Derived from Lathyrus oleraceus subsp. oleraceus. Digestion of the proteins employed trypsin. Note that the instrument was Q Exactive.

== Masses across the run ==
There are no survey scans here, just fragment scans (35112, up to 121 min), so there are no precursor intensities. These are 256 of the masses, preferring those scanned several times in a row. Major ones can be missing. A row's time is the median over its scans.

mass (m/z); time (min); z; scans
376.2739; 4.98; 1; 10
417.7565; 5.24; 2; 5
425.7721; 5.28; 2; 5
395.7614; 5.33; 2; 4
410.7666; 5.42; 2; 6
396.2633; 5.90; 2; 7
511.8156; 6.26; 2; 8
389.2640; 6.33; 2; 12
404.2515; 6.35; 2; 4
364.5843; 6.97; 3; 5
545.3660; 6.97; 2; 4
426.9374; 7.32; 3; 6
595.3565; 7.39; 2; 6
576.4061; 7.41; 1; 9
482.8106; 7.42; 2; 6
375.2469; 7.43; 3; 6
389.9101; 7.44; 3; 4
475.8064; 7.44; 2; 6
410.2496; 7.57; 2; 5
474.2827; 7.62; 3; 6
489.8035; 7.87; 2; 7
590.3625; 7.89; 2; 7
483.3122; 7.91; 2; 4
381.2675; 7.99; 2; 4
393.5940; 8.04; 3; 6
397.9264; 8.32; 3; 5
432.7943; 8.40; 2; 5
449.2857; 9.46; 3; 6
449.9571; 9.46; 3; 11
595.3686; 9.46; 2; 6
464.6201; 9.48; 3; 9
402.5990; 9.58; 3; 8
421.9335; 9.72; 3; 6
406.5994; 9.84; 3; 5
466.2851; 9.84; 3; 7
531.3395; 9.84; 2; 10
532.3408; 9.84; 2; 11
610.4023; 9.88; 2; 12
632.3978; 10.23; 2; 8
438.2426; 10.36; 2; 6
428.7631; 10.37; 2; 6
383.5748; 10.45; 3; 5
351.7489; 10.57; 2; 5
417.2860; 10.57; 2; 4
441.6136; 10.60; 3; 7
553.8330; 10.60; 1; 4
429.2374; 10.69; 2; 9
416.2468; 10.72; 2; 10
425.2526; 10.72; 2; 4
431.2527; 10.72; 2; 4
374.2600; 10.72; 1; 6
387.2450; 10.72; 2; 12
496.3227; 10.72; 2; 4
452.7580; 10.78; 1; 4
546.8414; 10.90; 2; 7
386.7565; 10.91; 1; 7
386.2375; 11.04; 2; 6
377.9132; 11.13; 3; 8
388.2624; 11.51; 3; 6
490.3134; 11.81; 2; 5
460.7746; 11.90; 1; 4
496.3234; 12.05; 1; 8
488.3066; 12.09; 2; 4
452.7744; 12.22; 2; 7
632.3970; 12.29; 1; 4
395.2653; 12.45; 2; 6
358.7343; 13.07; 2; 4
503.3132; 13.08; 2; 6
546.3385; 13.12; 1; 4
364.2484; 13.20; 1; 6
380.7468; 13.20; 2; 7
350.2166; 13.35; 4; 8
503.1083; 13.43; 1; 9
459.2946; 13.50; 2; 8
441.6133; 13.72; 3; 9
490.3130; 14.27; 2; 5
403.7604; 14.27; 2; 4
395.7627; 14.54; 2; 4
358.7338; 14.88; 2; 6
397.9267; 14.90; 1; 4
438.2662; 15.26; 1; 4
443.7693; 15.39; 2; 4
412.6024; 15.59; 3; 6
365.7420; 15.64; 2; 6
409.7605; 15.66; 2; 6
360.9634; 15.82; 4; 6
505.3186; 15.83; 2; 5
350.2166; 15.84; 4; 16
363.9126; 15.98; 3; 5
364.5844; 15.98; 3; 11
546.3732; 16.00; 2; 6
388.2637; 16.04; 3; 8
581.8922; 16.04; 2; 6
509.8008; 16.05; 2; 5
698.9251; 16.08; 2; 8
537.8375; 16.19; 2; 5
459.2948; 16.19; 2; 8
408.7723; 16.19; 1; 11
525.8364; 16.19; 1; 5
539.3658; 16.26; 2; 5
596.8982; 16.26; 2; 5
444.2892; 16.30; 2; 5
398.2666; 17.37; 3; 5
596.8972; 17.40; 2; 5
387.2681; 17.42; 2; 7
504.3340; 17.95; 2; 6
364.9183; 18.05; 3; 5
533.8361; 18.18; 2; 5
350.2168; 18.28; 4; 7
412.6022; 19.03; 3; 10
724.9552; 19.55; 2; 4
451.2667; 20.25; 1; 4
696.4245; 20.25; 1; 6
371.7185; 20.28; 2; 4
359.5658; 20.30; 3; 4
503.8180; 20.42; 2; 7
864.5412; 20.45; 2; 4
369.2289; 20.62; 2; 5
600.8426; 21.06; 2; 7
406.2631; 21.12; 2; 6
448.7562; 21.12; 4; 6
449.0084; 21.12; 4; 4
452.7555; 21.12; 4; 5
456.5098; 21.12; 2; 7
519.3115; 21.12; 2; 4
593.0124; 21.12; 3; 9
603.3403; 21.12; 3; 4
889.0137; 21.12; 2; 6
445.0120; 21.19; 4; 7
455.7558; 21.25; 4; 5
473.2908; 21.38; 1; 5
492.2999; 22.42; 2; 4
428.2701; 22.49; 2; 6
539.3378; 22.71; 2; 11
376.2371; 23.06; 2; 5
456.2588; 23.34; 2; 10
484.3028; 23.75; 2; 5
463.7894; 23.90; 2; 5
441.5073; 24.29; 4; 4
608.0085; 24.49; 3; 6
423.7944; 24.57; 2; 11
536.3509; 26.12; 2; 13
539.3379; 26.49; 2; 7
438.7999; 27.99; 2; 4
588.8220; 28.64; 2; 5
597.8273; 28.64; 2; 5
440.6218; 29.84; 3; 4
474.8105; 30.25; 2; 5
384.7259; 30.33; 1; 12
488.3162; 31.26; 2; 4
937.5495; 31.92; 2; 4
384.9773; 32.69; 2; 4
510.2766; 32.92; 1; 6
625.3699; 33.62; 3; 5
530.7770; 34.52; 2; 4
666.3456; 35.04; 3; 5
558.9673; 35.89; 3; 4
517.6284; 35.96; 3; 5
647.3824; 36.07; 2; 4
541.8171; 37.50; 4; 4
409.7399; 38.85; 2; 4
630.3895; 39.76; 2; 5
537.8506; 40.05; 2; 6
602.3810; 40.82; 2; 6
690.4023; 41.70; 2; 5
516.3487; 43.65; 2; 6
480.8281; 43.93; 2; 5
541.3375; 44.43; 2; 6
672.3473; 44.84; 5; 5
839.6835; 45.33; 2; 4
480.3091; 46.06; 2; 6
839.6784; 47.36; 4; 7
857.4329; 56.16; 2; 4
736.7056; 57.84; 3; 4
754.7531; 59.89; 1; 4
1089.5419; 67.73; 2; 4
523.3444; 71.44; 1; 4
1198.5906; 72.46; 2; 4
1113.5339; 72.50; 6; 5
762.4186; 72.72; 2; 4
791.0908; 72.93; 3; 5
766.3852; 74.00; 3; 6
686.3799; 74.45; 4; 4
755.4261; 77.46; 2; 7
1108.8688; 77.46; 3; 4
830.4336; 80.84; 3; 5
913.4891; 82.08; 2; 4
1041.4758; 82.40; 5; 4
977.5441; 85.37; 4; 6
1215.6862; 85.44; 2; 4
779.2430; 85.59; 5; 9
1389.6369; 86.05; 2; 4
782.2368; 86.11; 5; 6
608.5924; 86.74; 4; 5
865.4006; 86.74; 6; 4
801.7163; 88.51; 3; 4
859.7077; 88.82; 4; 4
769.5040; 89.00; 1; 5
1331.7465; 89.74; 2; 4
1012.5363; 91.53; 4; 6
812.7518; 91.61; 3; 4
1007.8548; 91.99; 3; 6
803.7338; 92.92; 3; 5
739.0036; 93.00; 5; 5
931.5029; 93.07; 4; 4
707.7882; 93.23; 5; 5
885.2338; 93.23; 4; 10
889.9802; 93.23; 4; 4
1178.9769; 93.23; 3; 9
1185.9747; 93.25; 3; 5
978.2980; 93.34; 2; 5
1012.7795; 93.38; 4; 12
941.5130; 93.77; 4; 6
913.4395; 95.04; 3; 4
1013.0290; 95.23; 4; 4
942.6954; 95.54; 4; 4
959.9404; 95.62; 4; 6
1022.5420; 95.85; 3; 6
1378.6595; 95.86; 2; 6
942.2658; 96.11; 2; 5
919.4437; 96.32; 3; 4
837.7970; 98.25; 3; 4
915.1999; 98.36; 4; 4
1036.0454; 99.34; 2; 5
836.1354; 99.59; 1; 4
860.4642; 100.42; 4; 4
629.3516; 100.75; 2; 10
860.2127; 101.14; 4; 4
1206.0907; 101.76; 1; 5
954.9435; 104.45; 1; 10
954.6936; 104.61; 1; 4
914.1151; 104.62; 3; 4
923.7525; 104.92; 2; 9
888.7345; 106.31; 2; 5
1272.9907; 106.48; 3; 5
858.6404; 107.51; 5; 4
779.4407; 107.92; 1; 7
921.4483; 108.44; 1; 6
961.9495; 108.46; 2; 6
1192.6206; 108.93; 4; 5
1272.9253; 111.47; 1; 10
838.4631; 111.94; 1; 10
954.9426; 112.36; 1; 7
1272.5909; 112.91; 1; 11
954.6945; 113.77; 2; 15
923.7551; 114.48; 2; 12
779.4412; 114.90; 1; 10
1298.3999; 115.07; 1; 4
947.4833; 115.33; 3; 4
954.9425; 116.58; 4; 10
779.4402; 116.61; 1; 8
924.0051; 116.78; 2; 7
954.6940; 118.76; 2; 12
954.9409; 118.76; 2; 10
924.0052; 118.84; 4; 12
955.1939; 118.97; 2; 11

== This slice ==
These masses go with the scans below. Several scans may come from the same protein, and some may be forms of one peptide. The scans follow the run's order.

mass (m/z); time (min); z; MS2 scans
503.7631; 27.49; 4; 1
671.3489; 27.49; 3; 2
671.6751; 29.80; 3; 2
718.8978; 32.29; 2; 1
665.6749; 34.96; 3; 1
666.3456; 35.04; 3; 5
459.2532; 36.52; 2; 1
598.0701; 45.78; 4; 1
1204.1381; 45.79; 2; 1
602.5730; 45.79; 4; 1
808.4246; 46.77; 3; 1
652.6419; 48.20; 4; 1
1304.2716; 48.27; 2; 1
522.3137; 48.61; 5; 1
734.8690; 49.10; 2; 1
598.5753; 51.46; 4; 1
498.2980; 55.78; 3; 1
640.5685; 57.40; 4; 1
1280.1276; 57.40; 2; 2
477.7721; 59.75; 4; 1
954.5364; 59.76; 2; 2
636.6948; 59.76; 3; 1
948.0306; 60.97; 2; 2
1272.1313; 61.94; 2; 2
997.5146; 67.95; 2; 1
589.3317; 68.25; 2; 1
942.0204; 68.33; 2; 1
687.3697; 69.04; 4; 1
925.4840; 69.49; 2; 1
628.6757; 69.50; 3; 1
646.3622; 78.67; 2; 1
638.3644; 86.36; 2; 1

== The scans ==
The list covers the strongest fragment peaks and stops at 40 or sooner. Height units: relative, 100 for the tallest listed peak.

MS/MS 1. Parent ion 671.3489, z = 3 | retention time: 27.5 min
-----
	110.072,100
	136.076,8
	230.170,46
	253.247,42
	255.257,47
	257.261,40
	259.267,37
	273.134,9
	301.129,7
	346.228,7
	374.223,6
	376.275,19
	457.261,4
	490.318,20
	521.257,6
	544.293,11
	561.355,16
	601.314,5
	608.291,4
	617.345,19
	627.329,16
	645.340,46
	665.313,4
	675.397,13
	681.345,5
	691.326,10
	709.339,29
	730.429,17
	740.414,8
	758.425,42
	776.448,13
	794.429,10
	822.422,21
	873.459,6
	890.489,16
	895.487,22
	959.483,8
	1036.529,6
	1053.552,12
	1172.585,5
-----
Assignment: (tmt)-GSM(ox)STIHYNTNANK(tmt) (99%)
Peak annotations:
110.07,imm. H
136.08,imm. Y
230.17,tag ion
273.13,int(HY-CO)
301.13,int(HY)
346.23,a2
374.22,b2
376.28,y1
457.26,b3-CH4SO
490.32,y2
521.26,b3
544.29,b4-CH4SO
561.36,y3
608.29,b4
645.34,b5-CH4SO
675.40,y4
681.35,a5
691.33,b5-H2O
709.34,b5
758.43,b6-CH4SO
776.45,y5
794.43,a6
822.42,b6
873.46,y6-NH3
890.49,y6
895.49,b7-CH4SO
959.48,b7
1036.53,y7-NH3
1053.55,y7
1172.59,b9-CH4SO

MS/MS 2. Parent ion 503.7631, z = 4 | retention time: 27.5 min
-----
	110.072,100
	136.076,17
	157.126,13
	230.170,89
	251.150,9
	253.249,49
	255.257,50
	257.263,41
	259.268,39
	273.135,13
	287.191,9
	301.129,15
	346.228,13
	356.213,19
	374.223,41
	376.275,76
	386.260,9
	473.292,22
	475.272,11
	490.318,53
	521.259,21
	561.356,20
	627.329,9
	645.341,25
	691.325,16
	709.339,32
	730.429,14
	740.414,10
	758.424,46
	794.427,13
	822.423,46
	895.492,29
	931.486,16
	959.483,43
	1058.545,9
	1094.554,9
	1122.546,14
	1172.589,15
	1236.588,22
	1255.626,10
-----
Same neutral mass as scan 1, in a different charge state and at about the same time. Recurring here: scan 1's b2, b3, b5, b6, b7, y1, y2 and y3.
Assignment: (tmt)-GSM(ox)STIHYNTNANK(tmt) (99%)
Peak annotations:
110.07,imm. H
136.08,imm. Y
230.17,tag ion
251.15,int(IH)
273.14,int(HY-CO)
287.19,b1
301.13,int(HY)
346.23,a2
356.21,b2-H2O
374.22,b2
376.28,y1
473.29,y2-NH3
490.32,y2
521.26,b3
561.36,y3
645.34,b5-CH4SO
691.33,b5-H2O
709.34,b5
758.42,b6-CH4SO
794.43,a6
822.42,b6
931.49,a7
959.48,b7
1058.55,b8-CH4SO
1094.55,a8
1122.55,b8
1172.59,b9-CH4SO
1236.59,b9

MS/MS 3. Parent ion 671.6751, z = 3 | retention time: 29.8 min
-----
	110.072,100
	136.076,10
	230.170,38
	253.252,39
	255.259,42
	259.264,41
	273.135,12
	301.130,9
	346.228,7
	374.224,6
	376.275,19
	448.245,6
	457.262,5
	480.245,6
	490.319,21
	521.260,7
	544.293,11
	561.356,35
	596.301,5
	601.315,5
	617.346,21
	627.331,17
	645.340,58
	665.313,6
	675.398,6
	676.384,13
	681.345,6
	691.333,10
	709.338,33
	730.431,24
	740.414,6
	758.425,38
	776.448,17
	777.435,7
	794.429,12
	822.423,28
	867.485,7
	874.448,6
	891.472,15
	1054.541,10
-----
Compared with scan 1, this peptide measures about 0.98 Da heavier. Recurring here: scan 1's b2, b3, b5, b6, y1, y2 and y3. Shifted by that mass: scan 1's y4 to 676.38, y5 to 777.44, y6 to 891.47, y7 to 1054.54.
Assignment: (tmt)-GSM(ox)STIHYNTN(deam)ANK(tmt) (60%) / (tmt)-GSM(ox)STIHYN(deam)TNANK(tmt) (40%)
Peak annotations (top candidate):
110.07,imm. H
136.08,imm. Y
230.17,tag ion
273.14,int(HY-CO)
301.13,int(HY)
346.23,a2
374.22,b2
376.28,y1
457.26,b3-CH4SO
480.25,b7++
490.32,y2
521.26,b3
544.29,b4-CH4SO
561.36,y3
596.30,y8++
645.34,b5-CH4SO
676.38,y4
681.35,a5
691.33,b5-H2O
709.34,b5
758.43,b6-CH4SO
777.44,y5
794.43,a6
822.42,b6
874.45,y6-NH3
891.47,y6
1054.54,y7

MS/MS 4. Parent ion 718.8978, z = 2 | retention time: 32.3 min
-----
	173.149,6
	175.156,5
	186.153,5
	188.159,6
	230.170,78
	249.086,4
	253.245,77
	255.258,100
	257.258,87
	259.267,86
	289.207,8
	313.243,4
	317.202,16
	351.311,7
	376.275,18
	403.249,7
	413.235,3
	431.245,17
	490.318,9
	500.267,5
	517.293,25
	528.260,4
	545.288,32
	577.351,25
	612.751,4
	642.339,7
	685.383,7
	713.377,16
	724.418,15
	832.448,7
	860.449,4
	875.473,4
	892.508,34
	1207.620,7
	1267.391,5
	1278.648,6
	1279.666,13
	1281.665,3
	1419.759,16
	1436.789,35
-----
Assignment: (tmt)-SNNPAFSNK(tmt) (99%)
Peak annotations:
230.17,tag ion
289.21,a1
317.20,b1
376.28,y1
403.25,a2
413.24,b2-H2O
431.25,b2
490.32,y2
517.29,a3
528.26,b3-NH3
545.29,b3
577.35,y3
642.34,b4
685.38,a5
713.38,b5
724.42,y4
832.45,a6
860.45,b6
875.47,y6-NH3
892.51,y6
1436.79,precursor

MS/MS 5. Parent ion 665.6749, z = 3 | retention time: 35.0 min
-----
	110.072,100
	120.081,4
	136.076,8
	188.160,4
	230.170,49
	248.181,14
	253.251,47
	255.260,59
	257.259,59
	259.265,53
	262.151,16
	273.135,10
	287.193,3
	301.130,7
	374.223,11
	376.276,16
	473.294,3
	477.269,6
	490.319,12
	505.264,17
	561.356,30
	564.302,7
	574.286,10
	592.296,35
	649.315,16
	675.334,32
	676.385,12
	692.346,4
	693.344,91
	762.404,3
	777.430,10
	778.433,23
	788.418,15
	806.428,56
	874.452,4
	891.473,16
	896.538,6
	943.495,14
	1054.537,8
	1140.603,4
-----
Assignment: (tmt)-GSMSTIH(ox)YNTN(-nh3)ANK(tmt) (25%)
Peak annotations:
110.07,imm. H
136.08,imm. Y
230.17,tag ion
287.19,b1
374.22,b2
376.28,y1
473.29,y2-NH3
477.27,a3
490.32,y2
505.26,b3
561.36,y3
564.30,a4
574.29,b4-H2O
592.30,b4
675.33,b5-H2O
693.34,b5
778.43,a6
788.42,b6-H2O
806.43,b6

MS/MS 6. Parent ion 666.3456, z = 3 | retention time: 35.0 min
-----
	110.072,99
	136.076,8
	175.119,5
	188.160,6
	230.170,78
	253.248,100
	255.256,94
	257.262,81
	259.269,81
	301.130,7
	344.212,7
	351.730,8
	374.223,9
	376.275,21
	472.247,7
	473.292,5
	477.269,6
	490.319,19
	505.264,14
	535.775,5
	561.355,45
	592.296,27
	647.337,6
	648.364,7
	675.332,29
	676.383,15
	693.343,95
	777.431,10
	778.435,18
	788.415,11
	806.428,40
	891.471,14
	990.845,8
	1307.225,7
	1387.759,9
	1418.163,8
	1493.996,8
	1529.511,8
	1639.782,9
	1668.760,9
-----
Relative to scan 2, this peptide measures about 15.01 Da lighter. The peaks in common include scan 2's b2, y1, y2 and y3.
Assignment: (tmt)-GSMSTIHYNTN(deam)ANK(tmt) (99%)
Peak annotations:
110.07,imm. H
136.08,imm. Y
230.17,tag ion
301.13,int(HY)
374.22,b2
376.28,y1
472.25,b7++
473.29,y2-NH3
477.27,a3
490.32,y2
505.26,b3
561.36,y3
592.30,b4
675.33,b5-H2O
676.38,y4
693.34,b5
777.43,y5
778.44,a6
788.42,b6-H2O
806.43,b6
891.47,y6

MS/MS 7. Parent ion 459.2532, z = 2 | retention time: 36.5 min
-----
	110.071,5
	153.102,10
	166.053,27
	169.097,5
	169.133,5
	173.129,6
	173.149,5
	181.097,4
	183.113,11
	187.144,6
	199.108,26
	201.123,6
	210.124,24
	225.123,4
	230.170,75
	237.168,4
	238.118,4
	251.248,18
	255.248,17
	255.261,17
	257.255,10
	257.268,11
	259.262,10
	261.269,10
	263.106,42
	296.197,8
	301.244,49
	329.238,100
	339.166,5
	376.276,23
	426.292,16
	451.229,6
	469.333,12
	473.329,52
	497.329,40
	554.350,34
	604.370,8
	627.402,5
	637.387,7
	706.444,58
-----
Assignment: (tmt)-VPAGTPM(ox) (98%)
Peak annotations:
166.05,y1
169.10,int(PA)
199.11,y2-CH4SO
230.17,tag ion
263.11,y2
301.24,a1
329.24,b1
426.29,b2
469.33,a3
497.33,b3
554.35,b4
637.39,b5-H2O

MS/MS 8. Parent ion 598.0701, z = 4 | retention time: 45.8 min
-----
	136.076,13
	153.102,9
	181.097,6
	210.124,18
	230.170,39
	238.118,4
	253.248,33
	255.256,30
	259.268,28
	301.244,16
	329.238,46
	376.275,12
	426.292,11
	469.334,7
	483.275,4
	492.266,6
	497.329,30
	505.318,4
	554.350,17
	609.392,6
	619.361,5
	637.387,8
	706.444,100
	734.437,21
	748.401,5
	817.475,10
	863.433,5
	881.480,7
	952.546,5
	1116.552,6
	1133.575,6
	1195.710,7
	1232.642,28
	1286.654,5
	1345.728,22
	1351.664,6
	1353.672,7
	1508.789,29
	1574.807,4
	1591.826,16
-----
Against scan 7, the neutral mass is about 1471.76 Da heavier. Shared peaks include scan 7's b1, b2, b3 and b4.
Assignment: (tmt)-VPAGT(-h2o)PM(ox)YLVNRDENEK(tmt) (80%) / (tmt)-VPAGT(-h2o)P(ox)MYLVNRDENEK(tmt) (10%)
Peak annotations (top candidate):
136.08,imm. Y
153.10,int(T(-h2o)P-CO)
181.10,int(T(-h2o)P)
230.17,tag ion
238.12,int(GT(-h2o)P)
301.24,a1
329.24,b1
376.28,y1
426.29,b2
469.33,a3
497.33,b3
505.32,y2
554.35,b4
609.39,a5
619.36,y3
637.39,b5
706.44,a6
734.44,b6
748.40,y4
817.48,b7-CH4SO
863.43,y5
881.48,b7
1116.55,y7-NH3
1133.58,y7
1232.64,y8
1345.73,y9
1508.79,y10
1591.83,y11-CH4SO

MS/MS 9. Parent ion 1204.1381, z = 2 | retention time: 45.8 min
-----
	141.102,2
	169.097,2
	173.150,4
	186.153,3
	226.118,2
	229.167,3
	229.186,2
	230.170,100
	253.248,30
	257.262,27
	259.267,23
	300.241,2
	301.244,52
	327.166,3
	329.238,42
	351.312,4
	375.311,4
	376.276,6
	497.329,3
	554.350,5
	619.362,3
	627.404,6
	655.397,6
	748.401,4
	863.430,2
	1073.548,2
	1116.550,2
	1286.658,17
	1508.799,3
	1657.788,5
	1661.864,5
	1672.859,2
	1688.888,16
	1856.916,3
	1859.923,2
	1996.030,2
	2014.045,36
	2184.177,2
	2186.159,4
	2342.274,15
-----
Against scan 7, this peptide measures about 1489.77 Da heavier. Recurring here: scan 7's b1, b3 and b4.
Assignment: (tmt)-VPAGTPM(ox)YLVNRDENEK(tmt) (99%)
Peak annotations:
226.12,int(PAG)
230.17,tag ion
301.24,a1
327.17,int(PAGT)
329.24,b1
376.28,y1
497.33,b3
554.35,b4
619.36,y3
627.40,a5
655.40,b5
748.40,y4
863.43,y5
1116.55,y7-NH3
1508.80,y10
1688.89,y12-CH4SO

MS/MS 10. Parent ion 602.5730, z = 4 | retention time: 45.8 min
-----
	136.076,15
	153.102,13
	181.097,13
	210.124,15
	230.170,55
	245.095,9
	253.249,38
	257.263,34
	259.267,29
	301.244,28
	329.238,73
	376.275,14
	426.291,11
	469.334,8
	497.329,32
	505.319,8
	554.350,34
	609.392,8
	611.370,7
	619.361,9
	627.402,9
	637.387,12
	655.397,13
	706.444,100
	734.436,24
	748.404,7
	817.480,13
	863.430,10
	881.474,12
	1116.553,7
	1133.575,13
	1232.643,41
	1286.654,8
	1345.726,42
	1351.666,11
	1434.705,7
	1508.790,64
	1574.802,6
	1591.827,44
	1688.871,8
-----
Same neutral mass as scan 9, in a different charge state and at about the same time. Shared peaks include that scan's b3, b4, b5, y1, y3, y4, y5 and y10.
Assignment: (tmt)-VPAGTPM(ox)YLVNRDENEK(tmt) (99%)
Peak annotations:
136.08,imm. Y
230.17,tag ion
245.10,int(PM(ox))
301.24,a1
329.24,b1
376.28,y1
426.29,b2
469.33,a3
497.33,b3
505.32,y2
554.35,b4
619.36,y3
627.40,a5
637.39,b5-H2O
655.40,b5
734.44,b6-H2O
748.40,y4
863.43,y5
881.47,b7-H2O
1116.55,y7-NH3
1133.58,y7
1232.64,y8
1345.73,y9
1508.79,y10
1591.83,y11-CH4SO
1688.87,y12-CH4SO

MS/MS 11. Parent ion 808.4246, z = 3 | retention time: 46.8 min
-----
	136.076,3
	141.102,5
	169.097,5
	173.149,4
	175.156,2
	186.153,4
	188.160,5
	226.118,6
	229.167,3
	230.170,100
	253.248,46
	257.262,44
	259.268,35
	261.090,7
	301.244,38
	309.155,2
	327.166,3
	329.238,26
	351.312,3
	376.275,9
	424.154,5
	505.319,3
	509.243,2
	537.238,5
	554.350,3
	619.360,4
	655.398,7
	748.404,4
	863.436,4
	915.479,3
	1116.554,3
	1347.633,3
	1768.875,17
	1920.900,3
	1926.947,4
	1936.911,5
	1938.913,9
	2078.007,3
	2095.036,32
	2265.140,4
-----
Compared with scan 10, the neutral mass is about 15.99 Da heavier. The peaks in common include that scan's b1, b4, b5, y1, y2, y3, y4 and y5.
Assignment: (tmt)-VPAGTPM(diox)YLVNRDENEK(tmt) (85%)
Peak annotations:
136.08,imm. Y
226.12,int(PAG)
230.17,tag ion
301.24,a1
327.17,int(PAGT)
329.24,b1
376.28,y1
424.15,int(PM(diox)Y)
505.32,y2
537.24,int(PM(diox)YL)
554.35,b4
619.36,y3
655.40,b5
748.40,y4
863.44,y5
915.48,b7
1116.55,y7-NH3
1768.88,y12
1926.95,y14
2078.01,y16-NH3
2095.04,y16

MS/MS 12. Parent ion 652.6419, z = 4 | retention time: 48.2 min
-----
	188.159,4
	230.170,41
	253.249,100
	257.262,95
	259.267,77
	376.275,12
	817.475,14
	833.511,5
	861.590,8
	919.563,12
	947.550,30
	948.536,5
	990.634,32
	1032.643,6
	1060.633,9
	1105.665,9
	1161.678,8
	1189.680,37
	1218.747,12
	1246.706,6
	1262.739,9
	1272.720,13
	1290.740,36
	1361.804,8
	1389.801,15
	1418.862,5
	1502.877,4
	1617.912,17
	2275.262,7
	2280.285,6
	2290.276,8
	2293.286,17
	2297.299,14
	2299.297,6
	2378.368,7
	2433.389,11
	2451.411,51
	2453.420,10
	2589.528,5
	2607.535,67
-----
Assignment: (tmt)-SSK(tmt)GELETVLDEQK(tmt)K(tmt) (99%)
Peak annotations:
230.17,tag ion
376.28,y1
861.59,y3
919.56,a5
947.55,b5
990.63,y4
1032.64,a6
1060.63,b6
1105.67,y5
1189.68,b7
1218.75,y6
1262.74,a8
1272.72,b8-H2O
1290.74,b8
1361.80,a9
1389.80,b9
1418.86,y8
1502.88,b10
1617.91,b11
2607.54,precursor

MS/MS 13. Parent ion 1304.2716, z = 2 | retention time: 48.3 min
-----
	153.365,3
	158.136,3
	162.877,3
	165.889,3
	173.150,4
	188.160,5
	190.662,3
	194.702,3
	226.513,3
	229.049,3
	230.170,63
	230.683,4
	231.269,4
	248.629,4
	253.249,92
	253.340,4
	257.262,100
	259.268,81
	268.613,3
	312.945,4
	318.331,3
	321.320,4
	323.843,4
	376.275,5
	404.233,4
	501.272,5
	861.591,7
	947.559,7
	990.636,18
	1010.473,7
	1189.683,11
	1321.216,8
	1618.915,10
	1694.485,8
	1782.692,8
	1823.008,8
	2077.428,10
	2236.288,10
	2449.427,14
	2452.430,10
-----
The same neutral mass as scan 12, in a different charge state and at about the same time. Shared peaks include scan 12's b5, b7, y1, y3 and y4.
Assignment: (tmt)-SSK(tmt)GELETVLDEQK(tmt)K(tmt) (90%)
Peak annotations:
230.17,tag ion
376.28,y1
404.23,b2
861.59,y3
947.56,b5
990.64,y4
1189.68,b7

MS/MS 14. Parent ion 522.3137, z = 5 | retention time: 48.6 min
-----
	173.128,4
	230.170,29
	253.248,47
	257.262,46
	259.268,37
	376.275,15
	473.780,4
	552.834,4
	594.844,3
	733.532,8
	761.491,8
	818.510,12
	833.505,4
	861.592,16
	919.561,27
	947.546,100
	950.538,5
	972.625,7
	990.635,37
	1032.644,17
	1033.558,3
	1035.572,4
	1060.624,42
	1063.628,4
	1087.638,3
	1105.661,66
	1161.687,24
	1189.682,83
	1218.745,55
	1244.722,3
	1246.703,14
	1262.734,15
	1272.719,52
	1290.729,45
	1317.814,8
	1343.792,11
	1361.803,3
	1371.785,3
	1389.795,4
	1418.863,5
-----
Same neutral mass as scan 13, in a different charge state and at about the same time. The peaks in common include scan 13's b7, y1, y3 and y4.
Assignment: (tmt)-SSK(tmt)GELETVLDEQK(tmt)K(tmt) (99%)
Peak annotations:
230.17,tag ion
376.28,y1
733.53,y2
761.49,b3
818.51,b4
861.59,y3
972.63,y4-H2O
990.64,y4
1105.66,y5
1161.69,a7
1189.68,b7
1218.75,y6
1262.73,a8
1272.72,b8-H2O
1290.73,b8
1317.81,y7
1361.80,a9
1371.79,b9-H2O
1389.80,b9
1418.86,y8

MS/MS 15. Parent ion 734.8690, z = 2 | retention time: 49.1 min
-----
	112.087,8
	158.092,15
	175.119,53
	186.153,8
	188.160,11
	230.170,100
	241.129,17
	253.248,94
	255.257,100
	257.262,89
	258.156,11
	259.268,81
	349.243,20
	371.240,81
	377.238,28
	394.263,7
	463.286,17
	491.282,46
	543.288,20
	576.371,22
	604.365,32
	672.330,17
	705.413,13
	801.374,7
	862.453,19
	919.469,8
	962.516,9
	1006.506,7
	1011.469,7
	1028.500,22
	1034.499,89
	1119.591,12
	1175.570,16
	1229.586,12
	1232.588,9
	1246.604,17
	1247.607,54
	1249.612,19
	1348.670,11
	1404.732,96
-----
Assignment: (tmt)-FNLEEGDIM(ox)R (99%)
Peak annotations:
112.09,imm. R-NH3
158.09,y1-NH3
175.12,y1
230.17,tag ion
258.16,y2-CH4SO
349.24,a1
371.24,y3-CH4SO
377.24,b1
463.29,a2
491.28,b2
543.29,y5-CH4SO
576.37,a3
604.37,b3
672.33,y6-CH4SO
801.37,y7-CH4SO
862.45,b5
919.47,b6
1006.51,a7
1028.50,y9-CH4SO
1034.50,b7

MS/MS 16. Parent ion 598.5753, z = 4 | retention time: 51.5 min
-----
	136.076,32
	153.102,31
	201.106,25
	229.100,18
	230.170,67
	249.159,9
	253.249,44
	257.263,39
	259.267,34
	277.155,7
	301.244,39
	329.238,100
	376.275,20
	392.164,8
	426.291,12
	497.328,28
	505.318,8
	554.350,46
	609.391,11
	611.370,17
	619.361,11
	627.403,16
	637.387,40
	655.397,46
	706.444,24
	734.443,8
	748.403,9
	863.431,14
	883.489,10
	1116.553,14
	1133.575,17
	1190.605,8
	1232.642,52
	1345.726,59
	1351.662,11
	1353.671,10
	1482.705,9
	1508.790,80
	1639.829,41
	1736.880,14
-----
Compared with scan 9, the neutral mass is about 15.99 Da lighter. The peaks in common include scan 9's b3, b4, b5, y1, y3, y4, y5 and y10.
Assignment: (tmt)-VPAGTPMYLVNRDENEK(tmt) (99%)
Peak annotations:
136.08,imm. Y
201.11,int(PM-CO)
229.10,int(PM)
230.17,tag ion
249.16,int(YL-CO)
277.16,int(YL)
301.24,a1
329.24,b1
376.28,y1
392.16,int(PMY)
426.29,b2
497.33,b3
505.32,y2
554.35,b4
619.36,y3
627.40,a5
637.39,b5-H2O
655.40,b5
734.44,b6-H2O
748.40,y4
863.43,y5
883.49,b7
1116.55,y7-NH3
1133.58,y7
1232.64,y8
1345.73,y9
1508.79,y10
1639.83,y11
1736.88,y12

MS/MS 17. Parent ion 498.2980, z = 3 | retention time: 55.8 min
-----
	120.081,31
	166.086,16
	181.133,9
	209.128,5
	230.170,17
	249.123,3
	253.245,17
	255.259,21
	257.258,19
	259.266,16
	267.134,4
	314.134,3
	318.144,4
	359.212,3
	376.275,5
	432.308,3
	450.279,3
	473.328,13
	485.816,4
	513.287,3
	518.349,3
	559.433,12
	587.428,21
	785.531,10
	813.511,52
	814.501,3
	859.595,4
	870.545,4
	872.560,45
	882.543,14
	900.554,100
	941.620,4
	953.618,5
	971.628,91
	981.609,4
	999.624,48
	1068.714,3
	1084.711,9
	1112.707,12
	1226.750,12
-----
Assignment: (tmt)-K(tmt)PESVLNTF (99%)
Peak annotations:
120.08,imm. F
166.09,y1
230.17,tag ion
249.12,y2-H2O
267.13,y2
314.13,int(PES)
559.43,a1
587.43,b1
785.53,a3
872.56,a4
882.54,b4-H2O
900.55,b4
971.63,a5
981.61,b5-H2O
999.62,b5
1084.71,a6
1112.71,b6
1226.75,b7

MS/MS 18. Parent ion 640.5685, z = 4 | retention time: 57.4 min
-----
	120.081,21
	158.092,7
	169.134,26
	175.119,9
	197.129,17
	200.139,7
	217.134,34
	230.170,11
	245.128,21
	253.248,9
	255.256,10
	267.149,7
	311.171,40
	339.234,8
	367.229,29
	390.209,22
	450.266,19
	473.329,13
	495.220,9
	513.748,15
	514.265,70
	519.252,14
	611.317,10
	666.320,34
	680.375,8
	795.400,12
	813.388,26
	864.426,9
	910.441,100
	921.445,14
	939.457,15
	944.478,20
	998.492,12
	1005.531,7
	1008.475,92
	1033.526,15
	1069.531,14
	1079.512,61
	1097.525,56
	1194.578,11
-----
Assignment: (tmt)-HM(ox)PPSSGSAPVNLEPFFESAGR (95%)
Peak annotations:
120.08,imm. F
158.09,y1-NH3
169.13,int(PV-CO)
175.12,y1
197.13,int(PV)
217.13,int(PF-CO)
230.17,tag ion
245.13,int(PF)
311.17,int(PVN)
339.23,a1
367.23,b1
390.21,y4
450.27,b2-CH4SO
513.75,b8++
514.27,b2
519.25,y5
611.32,b3
666.32,y6
795.40,b5
813.39,y7
864.43,b6-H2O
910.44,y8
921.45,b7-H2O
939.46,b7
1008.48,b8-H2O
1033.53,b9-CH4SO
1069.53,a9
1079.51,b9-H2O
1097.53,b9
1194.58,b10

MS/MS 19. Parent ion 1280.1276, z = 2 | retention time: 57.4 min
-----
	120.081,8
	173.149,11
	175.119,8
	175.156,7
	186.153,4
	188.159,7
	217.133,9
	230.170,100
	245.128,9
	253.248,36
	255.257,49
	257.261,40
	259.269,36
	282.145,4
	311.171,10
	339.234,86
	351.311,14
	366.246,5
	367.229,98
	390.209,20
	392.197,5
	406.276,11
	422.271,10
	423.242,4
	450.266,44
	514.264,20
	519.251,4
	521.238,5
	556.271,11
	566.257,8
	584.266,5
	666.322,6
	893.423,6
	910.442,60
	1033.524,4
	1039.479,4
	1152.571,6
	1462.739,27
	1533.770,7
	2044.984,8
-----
The same neutral mass as scan 18, at another charge and at about the same time. Recurring here: scan 18's b1, b2, y1, y4, y5, y6 and y8.
Assignment: (tmt)-HM(ox)PPSSGSAPVNLEPFFESAGR (98%)
Peak annotations:
120.08,imm. F
175.12,y1
217.13,int(PF-CO)
230.17,tag ion
245.13,int(PF)
282.15,int(PPS)
311.17,int(PVN)
339.23,a1
367.23,b1
390.21,y4
392.20,int(PFF)
450.27,b2-CH4SO
514.26,b2
519.25,y5
521.24,int(EPFF)
666.32,y6
893.42,y8-NH3
910.44,y8
1033.52,b9-CH4SO
1039.48,y9
1152.57,y10
1462.74,y13
1533.77,y14

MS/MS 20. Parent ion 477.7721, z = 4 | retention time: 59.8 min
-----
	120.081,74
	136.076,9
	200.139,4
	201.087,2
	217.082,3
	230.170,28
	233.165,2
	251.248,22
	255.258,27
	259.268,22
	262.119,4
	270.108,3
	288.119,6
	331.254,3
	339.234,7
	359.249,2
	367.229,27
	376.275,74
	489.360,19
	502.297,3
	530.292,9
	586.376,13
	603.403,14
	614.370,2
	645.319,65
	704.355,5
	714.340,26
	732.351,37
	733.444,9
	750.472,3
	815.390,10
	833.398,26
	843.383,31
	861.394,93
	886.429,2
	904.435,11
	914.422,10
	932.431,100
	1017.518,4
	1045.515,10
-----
Assignment: (tmt)-HYDSEAILFNIK(tmt) (99%)
Peak annotations:
120.08,imm. F
136.08,imm. Y
201.09,int(EA)
217.08,int(SE)
230.17,tag ion
262.12,int(FN)
270.11,int(SEA-H2O)
288.12,int(SEA)
339.23,a1
359.25,y1-NH3
367.23,b1
376.28,y1
489.36,y2
502.30,a2
530.29,b2
586.38,y3-NH3
603.40,y3
645.32,b3
704.36,a4
714.34,b4-H2O
732.35,b4
733.44,y4-NH3
750.47,y4
833.40,a5
843.38,b5-H2O
861.39,b5
904.44,a6
914.42,b6-H2O
932.43,b6
1017.52,a7
1045.52,b7

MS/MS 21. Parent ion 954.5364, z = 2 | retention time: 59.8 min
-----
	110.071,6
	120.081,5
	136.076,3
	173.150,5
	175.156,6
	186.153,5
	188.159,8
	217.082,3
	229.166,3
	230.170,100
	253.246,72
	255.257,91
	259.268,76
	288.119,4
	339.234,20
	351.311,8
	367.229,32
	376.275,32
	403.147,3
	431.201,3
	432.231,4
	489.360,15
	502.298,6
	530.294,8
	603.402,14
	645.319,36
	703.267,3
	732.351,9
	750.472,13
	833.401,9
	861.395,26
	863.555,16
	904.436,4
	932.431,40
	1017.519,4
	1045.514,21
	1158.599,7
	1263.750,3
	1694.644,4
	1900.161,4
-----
The same neutral mass as scan 20, in a different charge state and at about the same time. The peaks in common include scan 20's b4, b5, b6, b7, y1, y2, y3 and y4.
Assignment: (tmt)-HYDSEAILFNIK(tmt) (99%)
Peak annotations:
110.07,imm. H
120.08,imm. F
136.08,imm. Y
217.08,int(SE)
230.17,tag ion
288.12,int(SEA)
339.23,a1
367.23,b1
376.28,y1
403.15,int(DSEA)
489.36,y2
502.30,a2
530.29,b2
603.40,y3
645.32,b3
732.35,b4
750.47,y4
833.40,a5
861.40,b5
863.56,y5
904.44,a6
932.43,b6
1017.52,a7
1045.51,b7
1158.60,b8
1263.75,y9

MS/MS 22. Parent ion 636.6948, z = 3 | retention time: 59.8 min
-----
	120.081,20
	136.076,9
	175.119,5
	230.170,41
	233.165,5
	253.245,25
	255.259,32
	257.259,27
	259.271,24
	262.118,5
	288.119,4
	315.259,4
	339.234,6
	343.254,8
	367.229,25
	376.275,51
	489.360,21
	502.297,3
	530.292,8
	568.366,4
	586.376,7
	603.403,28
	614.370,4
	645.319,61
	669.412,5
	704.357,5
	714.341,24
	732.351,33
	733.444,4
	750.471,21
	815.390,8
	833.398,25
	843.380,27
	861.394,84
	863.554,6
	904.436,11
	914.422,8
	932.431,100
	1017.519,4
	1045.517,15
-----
Same neutral mass as scan 20, at another charge and at about the same time. The peaks in common include that scan's b4, b5, b6, b7, y1, y2, y3 and y4.
Assignment: (tmt)-HYDSEAILFNIK(tmt) (99%)
Peak annotations:
120.08,imm. F
136.08,imm. Y
230.17,tag ion
262.12,int(FN)
288.12,int(SEA)
339.23,a1
367.23,b1
376.28,y1
489.36,y2
502.30,a2
530.29,b2
586.38,y3-NH3
603.40,y3
645.32,b3
704.36,a4
714.34,b4-H2O
732.35,b4
733.44,y4-NH3
750.47,y4
833.40,a5
843.38,b5-H2O
861.39,b5
863.55,y5
904.44,a6
914.42,b6-H2O
932.43,b6
1017.52,a7
1045.52,b7

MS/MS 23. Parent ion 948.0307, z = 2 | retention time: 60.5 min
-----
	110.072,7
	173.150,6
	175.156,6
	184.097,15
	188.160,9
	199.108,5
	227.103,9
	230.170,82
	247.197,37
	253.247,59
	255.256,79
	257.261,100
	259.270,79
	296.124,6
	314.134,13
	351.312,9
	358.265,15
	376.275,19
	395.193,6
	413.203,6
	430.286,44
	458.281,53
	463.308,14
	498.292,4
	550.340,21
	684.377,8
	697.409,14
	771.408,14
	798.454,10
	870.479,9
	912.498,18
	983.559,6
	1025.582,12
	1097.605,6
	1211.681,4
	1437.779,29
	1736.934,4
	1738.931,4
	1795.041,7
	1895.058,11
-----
Assignment: (tmt)-K(succ)PESVLNTFSSK(tmt) (90%)
Peak annotations:
230.17,tag ion
296.12,int(PES-H2O)
314.13,int(PES)
358.27,y1-H2O
376.28,y1
413.20,int(PESV)
430.29,a1
458.28,b1
463.31,y2
550.34,y3
684.38,b3
697.41,y4
771.41,b4
798.45,y5
870.48,b5
912.50,y6
983.56,b6
1025.58,y7
1097.61,b7
1211.68,y9
1437.78,y11
1895.06,precursor

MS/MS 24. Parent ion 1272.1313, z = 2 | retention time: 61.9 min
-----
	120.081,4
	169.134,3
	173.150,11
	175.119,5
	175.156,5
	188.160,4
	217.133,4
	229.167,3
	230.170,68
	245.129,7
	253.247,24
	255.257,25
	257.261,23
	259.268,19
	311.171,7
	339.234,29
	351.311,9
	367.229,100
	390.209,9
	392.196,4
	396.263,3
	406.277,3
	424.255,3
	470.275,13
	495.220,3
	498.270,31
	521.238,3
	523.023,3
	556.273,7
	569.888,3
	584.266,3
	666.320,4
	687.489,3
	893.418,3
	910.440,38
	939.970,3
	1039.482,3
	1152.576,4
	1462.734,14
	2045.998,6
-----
Relative to scan 19, this peptide measures about 15.99 Da lighter. The peaks in common include that scan's b1, y1, y4, y6, y8, y9, y10 and y13. Moved by the same mass: scan 19's b2 to 498.27.
Assignment: (tmt)-HMPPSSGSAPVNLEPFFESAGR (90%)
Peak annotations:
120.08,imm. F
175.12,y1
217.13,int(PF-CO)
230.17,tag ion
245.13,int(PF)
311.17,int(PVN)
339.23,a1
367.23,b1
390.21,y4
392.20,int(PFF)
424.26,int(PVNL)
470.28,a2
498.27,b2
521.24,int(EPFF)
666.32,y6
893.42,y8-NH3
910.44,y8
1039.48,y9
1152.58,y10
1462.73,y13
2046.00,y20

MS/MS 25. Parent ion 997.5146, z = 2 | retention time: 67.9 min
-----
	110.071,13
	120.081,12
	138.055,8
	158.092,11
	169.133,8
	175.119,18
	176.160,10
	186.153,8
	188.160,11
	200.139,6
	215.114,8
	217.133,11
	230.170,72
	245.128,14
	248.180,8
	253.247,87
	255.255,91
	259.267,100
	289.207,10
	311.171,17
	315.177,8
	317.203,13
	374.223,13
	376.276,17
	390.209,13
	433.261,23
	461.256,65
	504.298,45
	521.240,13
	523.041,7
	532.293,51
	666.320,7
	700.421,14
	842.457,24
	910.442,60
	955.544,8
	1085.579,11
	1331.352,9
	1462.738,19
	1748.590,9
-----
Relative to scan 24, this peptide measures about 549.23 Da lighter. The peaks in common include that scan's y1, y4, y6, y8 and y13.
Assignment: (tmt)-SGSAPVNLEPFFESAGR (99%)
Peak annotations:
120.08,imm. F
158.09,y1-NH3
175.12,y1
215.11,y2-NH3
230.17,tag ion
289.21,a1
311.17,int(PVN)
317.20,b1
374.22,b2
390.21,y4
433.26,a3
461.26,b3
504.30,a4
521.24,int(EPFF)
532.29,b4
666.32,y6
842.46,b7
910.44,y8
955.54,b8
1462.74,y13

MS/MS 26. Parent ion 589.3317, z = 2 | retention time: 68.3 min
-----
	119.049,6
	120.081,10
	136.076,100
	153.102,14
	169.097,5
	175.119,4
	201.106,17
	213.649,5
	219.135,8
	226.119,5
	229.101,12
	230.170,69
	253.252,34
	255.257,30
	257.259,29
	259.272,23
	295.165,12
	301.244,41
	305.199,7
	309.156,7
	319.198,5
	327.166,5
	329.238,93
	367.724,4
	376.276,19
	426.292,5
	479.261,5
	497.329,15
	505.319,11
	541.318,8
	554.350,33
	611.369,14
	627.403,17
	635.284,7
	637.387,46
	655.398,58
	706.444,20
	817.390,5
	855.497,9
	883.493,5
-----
Compared with scan 16, the neutral mass is about 1213.62 Da lighter. Recurring here: that scan's b1, b2, b3, b4, b5 and b7. Moved by the same mass: that scan's y10 to 295.17 (y2 here).
Assignment: (tmt)-VPAGTPMYL (99%)
Peak annotations:
136.08,imm. Y
169.10,int(PA)
201.11,int(PM-CO)
226.12,int(PAG)
229.10,int(PM)
230.17,tag ion
295.17,y2
301.24,a1
327.17,int(PAGT)
329.24,b1
426.29,b2
497.33,b3
554.35,b4
627.40,a5
637.39,b5-H2O
655.40,b5
855.50,a7
883.49,b7

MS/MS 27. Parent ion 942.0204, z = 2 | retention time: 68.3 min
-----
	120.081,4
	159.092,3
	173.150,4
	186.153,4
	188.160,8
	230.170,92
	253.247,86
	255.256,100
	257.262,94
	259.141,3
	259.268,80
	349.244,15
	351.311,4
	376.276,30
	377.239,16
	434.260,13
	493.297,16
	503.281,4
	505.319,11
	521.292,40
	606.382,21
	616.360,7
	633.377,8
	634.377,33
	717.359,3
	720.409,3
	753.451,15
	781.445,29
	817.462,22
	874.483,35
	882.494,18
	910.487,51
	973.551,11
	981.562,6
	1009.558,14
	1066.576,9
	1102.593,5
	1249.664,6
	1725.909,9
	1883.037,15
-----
Assignment: (tmt)-FGSLFEVGPSQEK(tmt) (99%)
Peak annotations:
120.08,imm. F
230.17,tag ion
349.24,a1
376.28,y1
377.24,b1
434.26,b2
493.30,a3
503.28,b3-H2O
505.32,y2
521.29,b3
606.38,a4
616.36,b4-H2O
633.38,y3
634.38,b4
720.41,y4
753.45,a5
781.45,b5
817.46,y5
874.48,y6
882.49,a6
910.49,b6
973.55,y7
981.56,a7
1009.56,b7
1066.58,b8
1102.59,y8
1249.66,y9
1883.04,precursor

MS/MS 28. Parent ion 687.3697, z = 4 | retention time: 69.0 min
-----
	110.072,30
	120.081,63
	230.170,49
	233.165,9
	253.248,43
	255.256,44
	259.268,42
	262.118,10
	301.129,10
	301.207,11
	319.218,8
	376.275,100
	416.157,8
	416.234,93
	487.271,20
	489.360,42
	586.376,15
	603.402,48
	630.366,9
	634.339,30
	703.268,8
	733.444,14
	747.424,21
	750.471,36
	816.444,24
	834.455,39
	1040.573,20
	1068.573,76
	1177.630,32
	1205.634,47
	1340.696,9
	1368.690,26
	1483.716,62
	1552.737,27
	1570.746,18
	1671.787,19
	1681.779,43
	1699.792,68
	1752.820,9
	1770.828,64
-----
Relative to scan 22, the neutral mass is about 838.39 Da heavier. The peaks in common include scan 22's y1, y2, y3 and y4. Shifted by that mass: scan 22's b1 to 1205.63 (b9 here), b2 to 1368.69 (b10 here), b3 to 1483.72 (b11 here), b4 to 1570.75 (b12 here), b5 to 1699.79 (b13 here).
Assignment: (tmt)-AN(deam)AFLSPHHYDSEAILFNIK(tmt) (99%)
Peak annotations:
110.07,imm. H
120.08,imm. F
230.17,tag ion
262.12,int(FN)
301.13,int(HY)
301.21,b1
376.28,y1
416.16,int(HYD)
416.23,b2
487.27,b3
489.36,y2
586.38,y3-NH3
603.40,y3
634.34,b4
733.44,y4-NH3
747.42,b5
750.47,y4
816.44,b6-H2O
834.46,b6
1040.57,a8
1068.57,b8
1177.63,a9
1205.63,b9
1340.70,a10
1368.69,b10
1483.72,b11
1552.74,b12-H2O
1570.75,b12
1671.79,a13
1681.78,b13-H2O
1699.79,b13
1752.82,b14-H2O
1770.83,b14

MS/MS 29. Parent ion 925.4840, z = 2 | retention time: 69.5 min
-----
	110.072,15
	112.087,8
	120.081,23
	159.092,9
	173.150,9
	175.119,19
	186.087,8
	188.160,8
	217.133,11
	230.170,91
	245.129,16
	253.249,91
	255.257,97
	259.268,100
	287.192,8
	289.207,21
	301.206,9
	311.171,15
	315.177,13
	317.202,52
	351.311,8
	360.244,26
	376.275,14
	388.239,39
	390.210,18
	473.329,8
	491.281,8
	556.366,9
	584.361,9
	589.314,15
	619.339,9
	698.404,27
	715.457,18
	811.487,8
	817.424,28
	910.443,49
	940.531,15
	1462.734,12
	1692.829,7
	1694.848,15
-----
Compared with scan 25, this peptide measures about 144.06 Da lighter. Recurring here: scan 25's b1, y1, y4, y8 and y13. Moved by the same mass: that scan's b4 to 388.24 (b2 here), b7 to 698.40 (b5 here), b8 to 811.49 (b6 here).
Assignment: (tmt)-SAPVNLEPFFESAGR (99%)
Peak annotations:
112.09,imm. R-NH3
120.08,imm. F
175.12,y1
230.17,tag ion
289.21,a1
311.17,int(PVN)
317.20,b1
360.24,a2
388.24,b2
390.21,y4
556.37,a4
584.36,b4
698.40,b5
811.49,b6
910.44,y8
940.53,b7
1462.73,y13

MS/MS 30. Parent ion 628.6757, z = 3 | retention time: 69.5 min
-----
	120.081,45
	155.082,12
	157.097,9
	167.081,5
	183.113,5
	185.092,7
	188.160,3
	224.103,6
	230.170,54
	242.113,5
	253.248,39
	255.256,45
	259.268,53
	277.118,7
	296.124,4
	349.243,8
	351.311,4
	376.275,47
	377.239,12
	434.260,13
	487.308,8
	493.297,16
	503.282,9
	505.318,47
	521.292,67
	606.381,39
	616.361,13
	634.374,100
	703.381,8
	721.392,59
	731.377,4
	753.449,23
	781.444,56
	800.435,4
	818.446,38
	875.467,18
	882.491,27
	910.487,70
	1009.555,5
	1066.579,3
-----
Against scan 27, the neutral mass is about 0.98 Da heavier. The peaks in common include that scan's b3, b4, b5, b6, b7, b8, y1 and y2. Shifted by that mass: that scan's y4 to 721.39, y5 to 818.45, y6 to 875.47.
Assignment: (tmt)-FGSLFEVGPSQ(deam)EK(tmt) (95%)
Peak annotations:
120.08,imm. F
155.08,int(GP)
157.10,int(VG)
167.08,int(PS-H2O)
185.09,int(PS)
224.10,int(GPS-H2O)
230.17,tag ion
242.11,int(GPS)
277.12,int(FE)
349.24,a1
376.28,y1
377.24,b1
434.26,b2
487.31,y2-H2O
493.30,a3
503.28,b3-H2O
505.32,y2
521.29,b3
606.38,a4
616.36,b4-H2O
634.37,b4
703.38,y4-H2O
721.39,y4
753.45,a5
781.44,b5
800.44,y5-H2O
818.45,y5
875.47,y6
882.49,a6
910.49,b6
1009.56,b7
1066.58,b8

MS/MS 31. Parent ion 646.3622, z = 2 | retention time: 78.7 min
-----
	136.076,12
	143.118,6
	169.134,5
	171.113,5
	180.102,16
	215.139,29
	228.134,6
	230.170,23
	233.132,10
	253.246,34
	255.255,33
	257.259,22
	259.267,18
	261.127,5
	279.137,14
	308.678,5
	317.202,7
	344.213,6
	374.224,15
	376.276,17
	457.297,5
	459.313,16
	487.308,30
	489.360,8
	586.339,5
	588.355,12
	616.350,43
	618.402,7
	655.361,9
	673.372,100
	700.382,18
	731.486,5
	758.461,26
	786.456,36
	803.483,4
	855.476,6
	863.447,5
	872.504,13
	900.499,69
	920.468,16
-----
Assignment: (tmt)-SGLEGLNLM(ox)L (99%)
Peak annotations:
143.12,int(GL-CO)
171.11,int(GL)
215.14,y2-CH4SO
228.13,int(LN)
230.17,tag ion
261.13,y2-H2O
279.14,y2
317.20,b1
374.22,b2
459.31,a3
487.31,b3
588.36,a4
616.35,b4
655.36,b5-H2O
673.37,b5
758.46,a6
786.46,b6
872.50,a7
900.50,b7

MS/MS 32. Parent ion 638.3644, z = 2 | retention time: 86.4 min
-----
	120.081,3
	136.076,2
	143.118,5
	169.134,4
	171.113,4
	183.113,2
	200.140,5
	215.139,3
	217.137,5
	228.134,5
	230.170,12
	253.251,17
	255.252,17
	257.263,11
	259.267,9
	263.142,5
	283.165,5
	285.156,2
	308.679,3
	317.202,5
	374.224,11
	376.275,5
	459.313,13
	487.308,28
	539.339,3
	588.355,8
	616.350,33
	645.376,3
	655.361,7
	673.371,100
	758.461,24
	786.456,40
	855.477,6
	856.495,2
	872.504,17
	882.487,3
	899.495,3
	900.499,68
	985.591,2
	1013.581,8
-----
Relative to scan 31, this peptide measures about 16.00 Da lighter. Shared peaks include scan 31's b1, b2, b3, b4, b5, b6 and b7. Moved by the same mass: that scan's y2 to 263.14.
Assignment: (tmt)-SGLEGLNLML (99%)
Peak annotations:
143.12,int(GL-CO)
171.11,int(GL)
200.14,int(LN-CO)
228.13,int(LN)
230.17,tag ion
263.14,y2
285.16,int(GLN)
317.20,b1
374.22,b2
459.31,a3
487.31,b3
588.36,a4
616.35,b4
645.38,a5
655.36,b5-H2O
673.37,b5
758.46,a6
786.46,b6
872.50,a7
882.49,b7-H2O
900.50,b7
985.59,a8
1013.58,b8

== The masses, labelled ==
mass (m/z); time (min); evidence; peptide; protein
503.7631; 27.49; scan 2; (tmt)-GSM(ox)STIHYNTNANK(tmt); p54
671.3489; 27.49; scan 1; (tmt)-GSM(ox)STIHYNTNANK(tmt); p54
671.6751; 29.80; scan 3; (tmt)-GSM(ox)STIHYNTN(deam)ANK(tmt) (site uncertain); p54
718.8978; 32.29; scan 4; (tmt)-SNNPAFSNK(tmt); p54
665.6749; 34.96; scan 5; (tmt)-GSMSTIH(ox)YNTN(-nh3)ANK(tmt) (only a guess); p54, if the peptide is right
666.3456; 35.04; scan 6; (tmt)-GSMSTIHYNTN(deam)ANK(tmt); p54
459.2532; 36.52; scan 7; (tmt)-VPAGTPM(ox); p54
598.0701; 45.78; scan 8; (tmt)-VPAGT(-h2o)PM(ox)YLVNRDENEK(tmt) (site uncertain); p54
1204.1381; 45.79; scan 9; (tmt)-VPAGTPM(ox)YLVNRDENEK(tmt); p54
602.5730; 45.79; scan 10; (tmt)-VPAGTPM(ox)YLVNRDENEK(tmt); p54
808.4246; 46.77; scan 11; (tmt)-VPAGTPM(diox)YLVNRDENEK(tmt); p54
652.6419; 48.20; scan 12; (tmt)-SSK(tmt)GELETVLDEQK(tmt)K(tmt); p54
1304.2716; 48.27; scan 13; (tmt)-SSK(tmt)GELETVLDEQK(tmt)K(tmt); p54
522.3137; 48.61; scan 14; (tmt)-SSK(tmt)GELETVLDEQK(tmt)K(tmt); p54
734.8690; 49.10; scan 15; (tmt)-FNLEEGDIM(ox)R; p54
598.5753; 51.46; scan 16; (tmt)-VPAGTPMYLVNRDENEK(tmt); p54
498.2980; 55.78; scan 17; (tmt)-K(tmt)PESVLNTF; p54
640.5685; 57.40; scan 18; (tmt)-HM(ox)PPSSGSAPVNLEPFFESAGR; p54
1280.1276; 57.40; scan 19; (tmt)-HM(ox)PPSSGSAPVNLEPFFESAGR; p54
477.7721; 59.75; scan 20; (tmt)-HYDSEAILFNIK(tmt); p54
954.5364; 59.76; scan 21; (tmt)-HYDSEAILFNIK(tmt); p54
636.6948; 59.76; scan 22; (tmt)-HYDSEAILFNIK(tmt); p54
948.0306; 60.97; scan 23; (tmt)-K(succ)PESVLNTFSSK(tmt); p54
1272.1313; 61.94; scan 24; (tmt)-HMPPSSGSAPVNLEPFFESAGR; p54
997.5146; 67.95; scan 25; (tmt)-SGSAPVNLEPFFESAGR; p54
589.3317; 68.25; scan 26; (tmt)-VPAGTPMYL; p54
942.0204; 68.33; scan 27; (tmt)-FGSLFEVGPSQEK(tmt); p54
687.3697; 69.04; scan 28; (tmt)-AN(deam)AFLSPHHYDSEAILFNIK(tmt); p54
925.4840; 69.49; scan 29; (tmt)-SAPVNLEPFFESAGR; p54
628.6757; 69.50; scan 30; (tmt)-FGSLFEVGPSQ(deam)EK(tmt); p54
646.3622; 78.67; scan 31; (tmt)-SGLEGLNLM(ox)L; p54
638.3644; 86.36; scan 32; (tmt)-SGLEGLNLML; p54

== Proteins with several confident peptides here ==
- Scans 1, 2, 3, 4, 6, 7, 8, 9, 10, 11, 12, 13, 14, 15, 16, 17, 18, 19, 20, 21, 22, 23, 24, 25, 26, 27, 28, 29, 30, 31 and 32: 16 peptides of p54 protein (p54, O49927). These scans cover residues 137-156, 172-198, 205-238, 246-260, 295-326 and 334-347 of its 483 residues. Scan 5 may belong here too.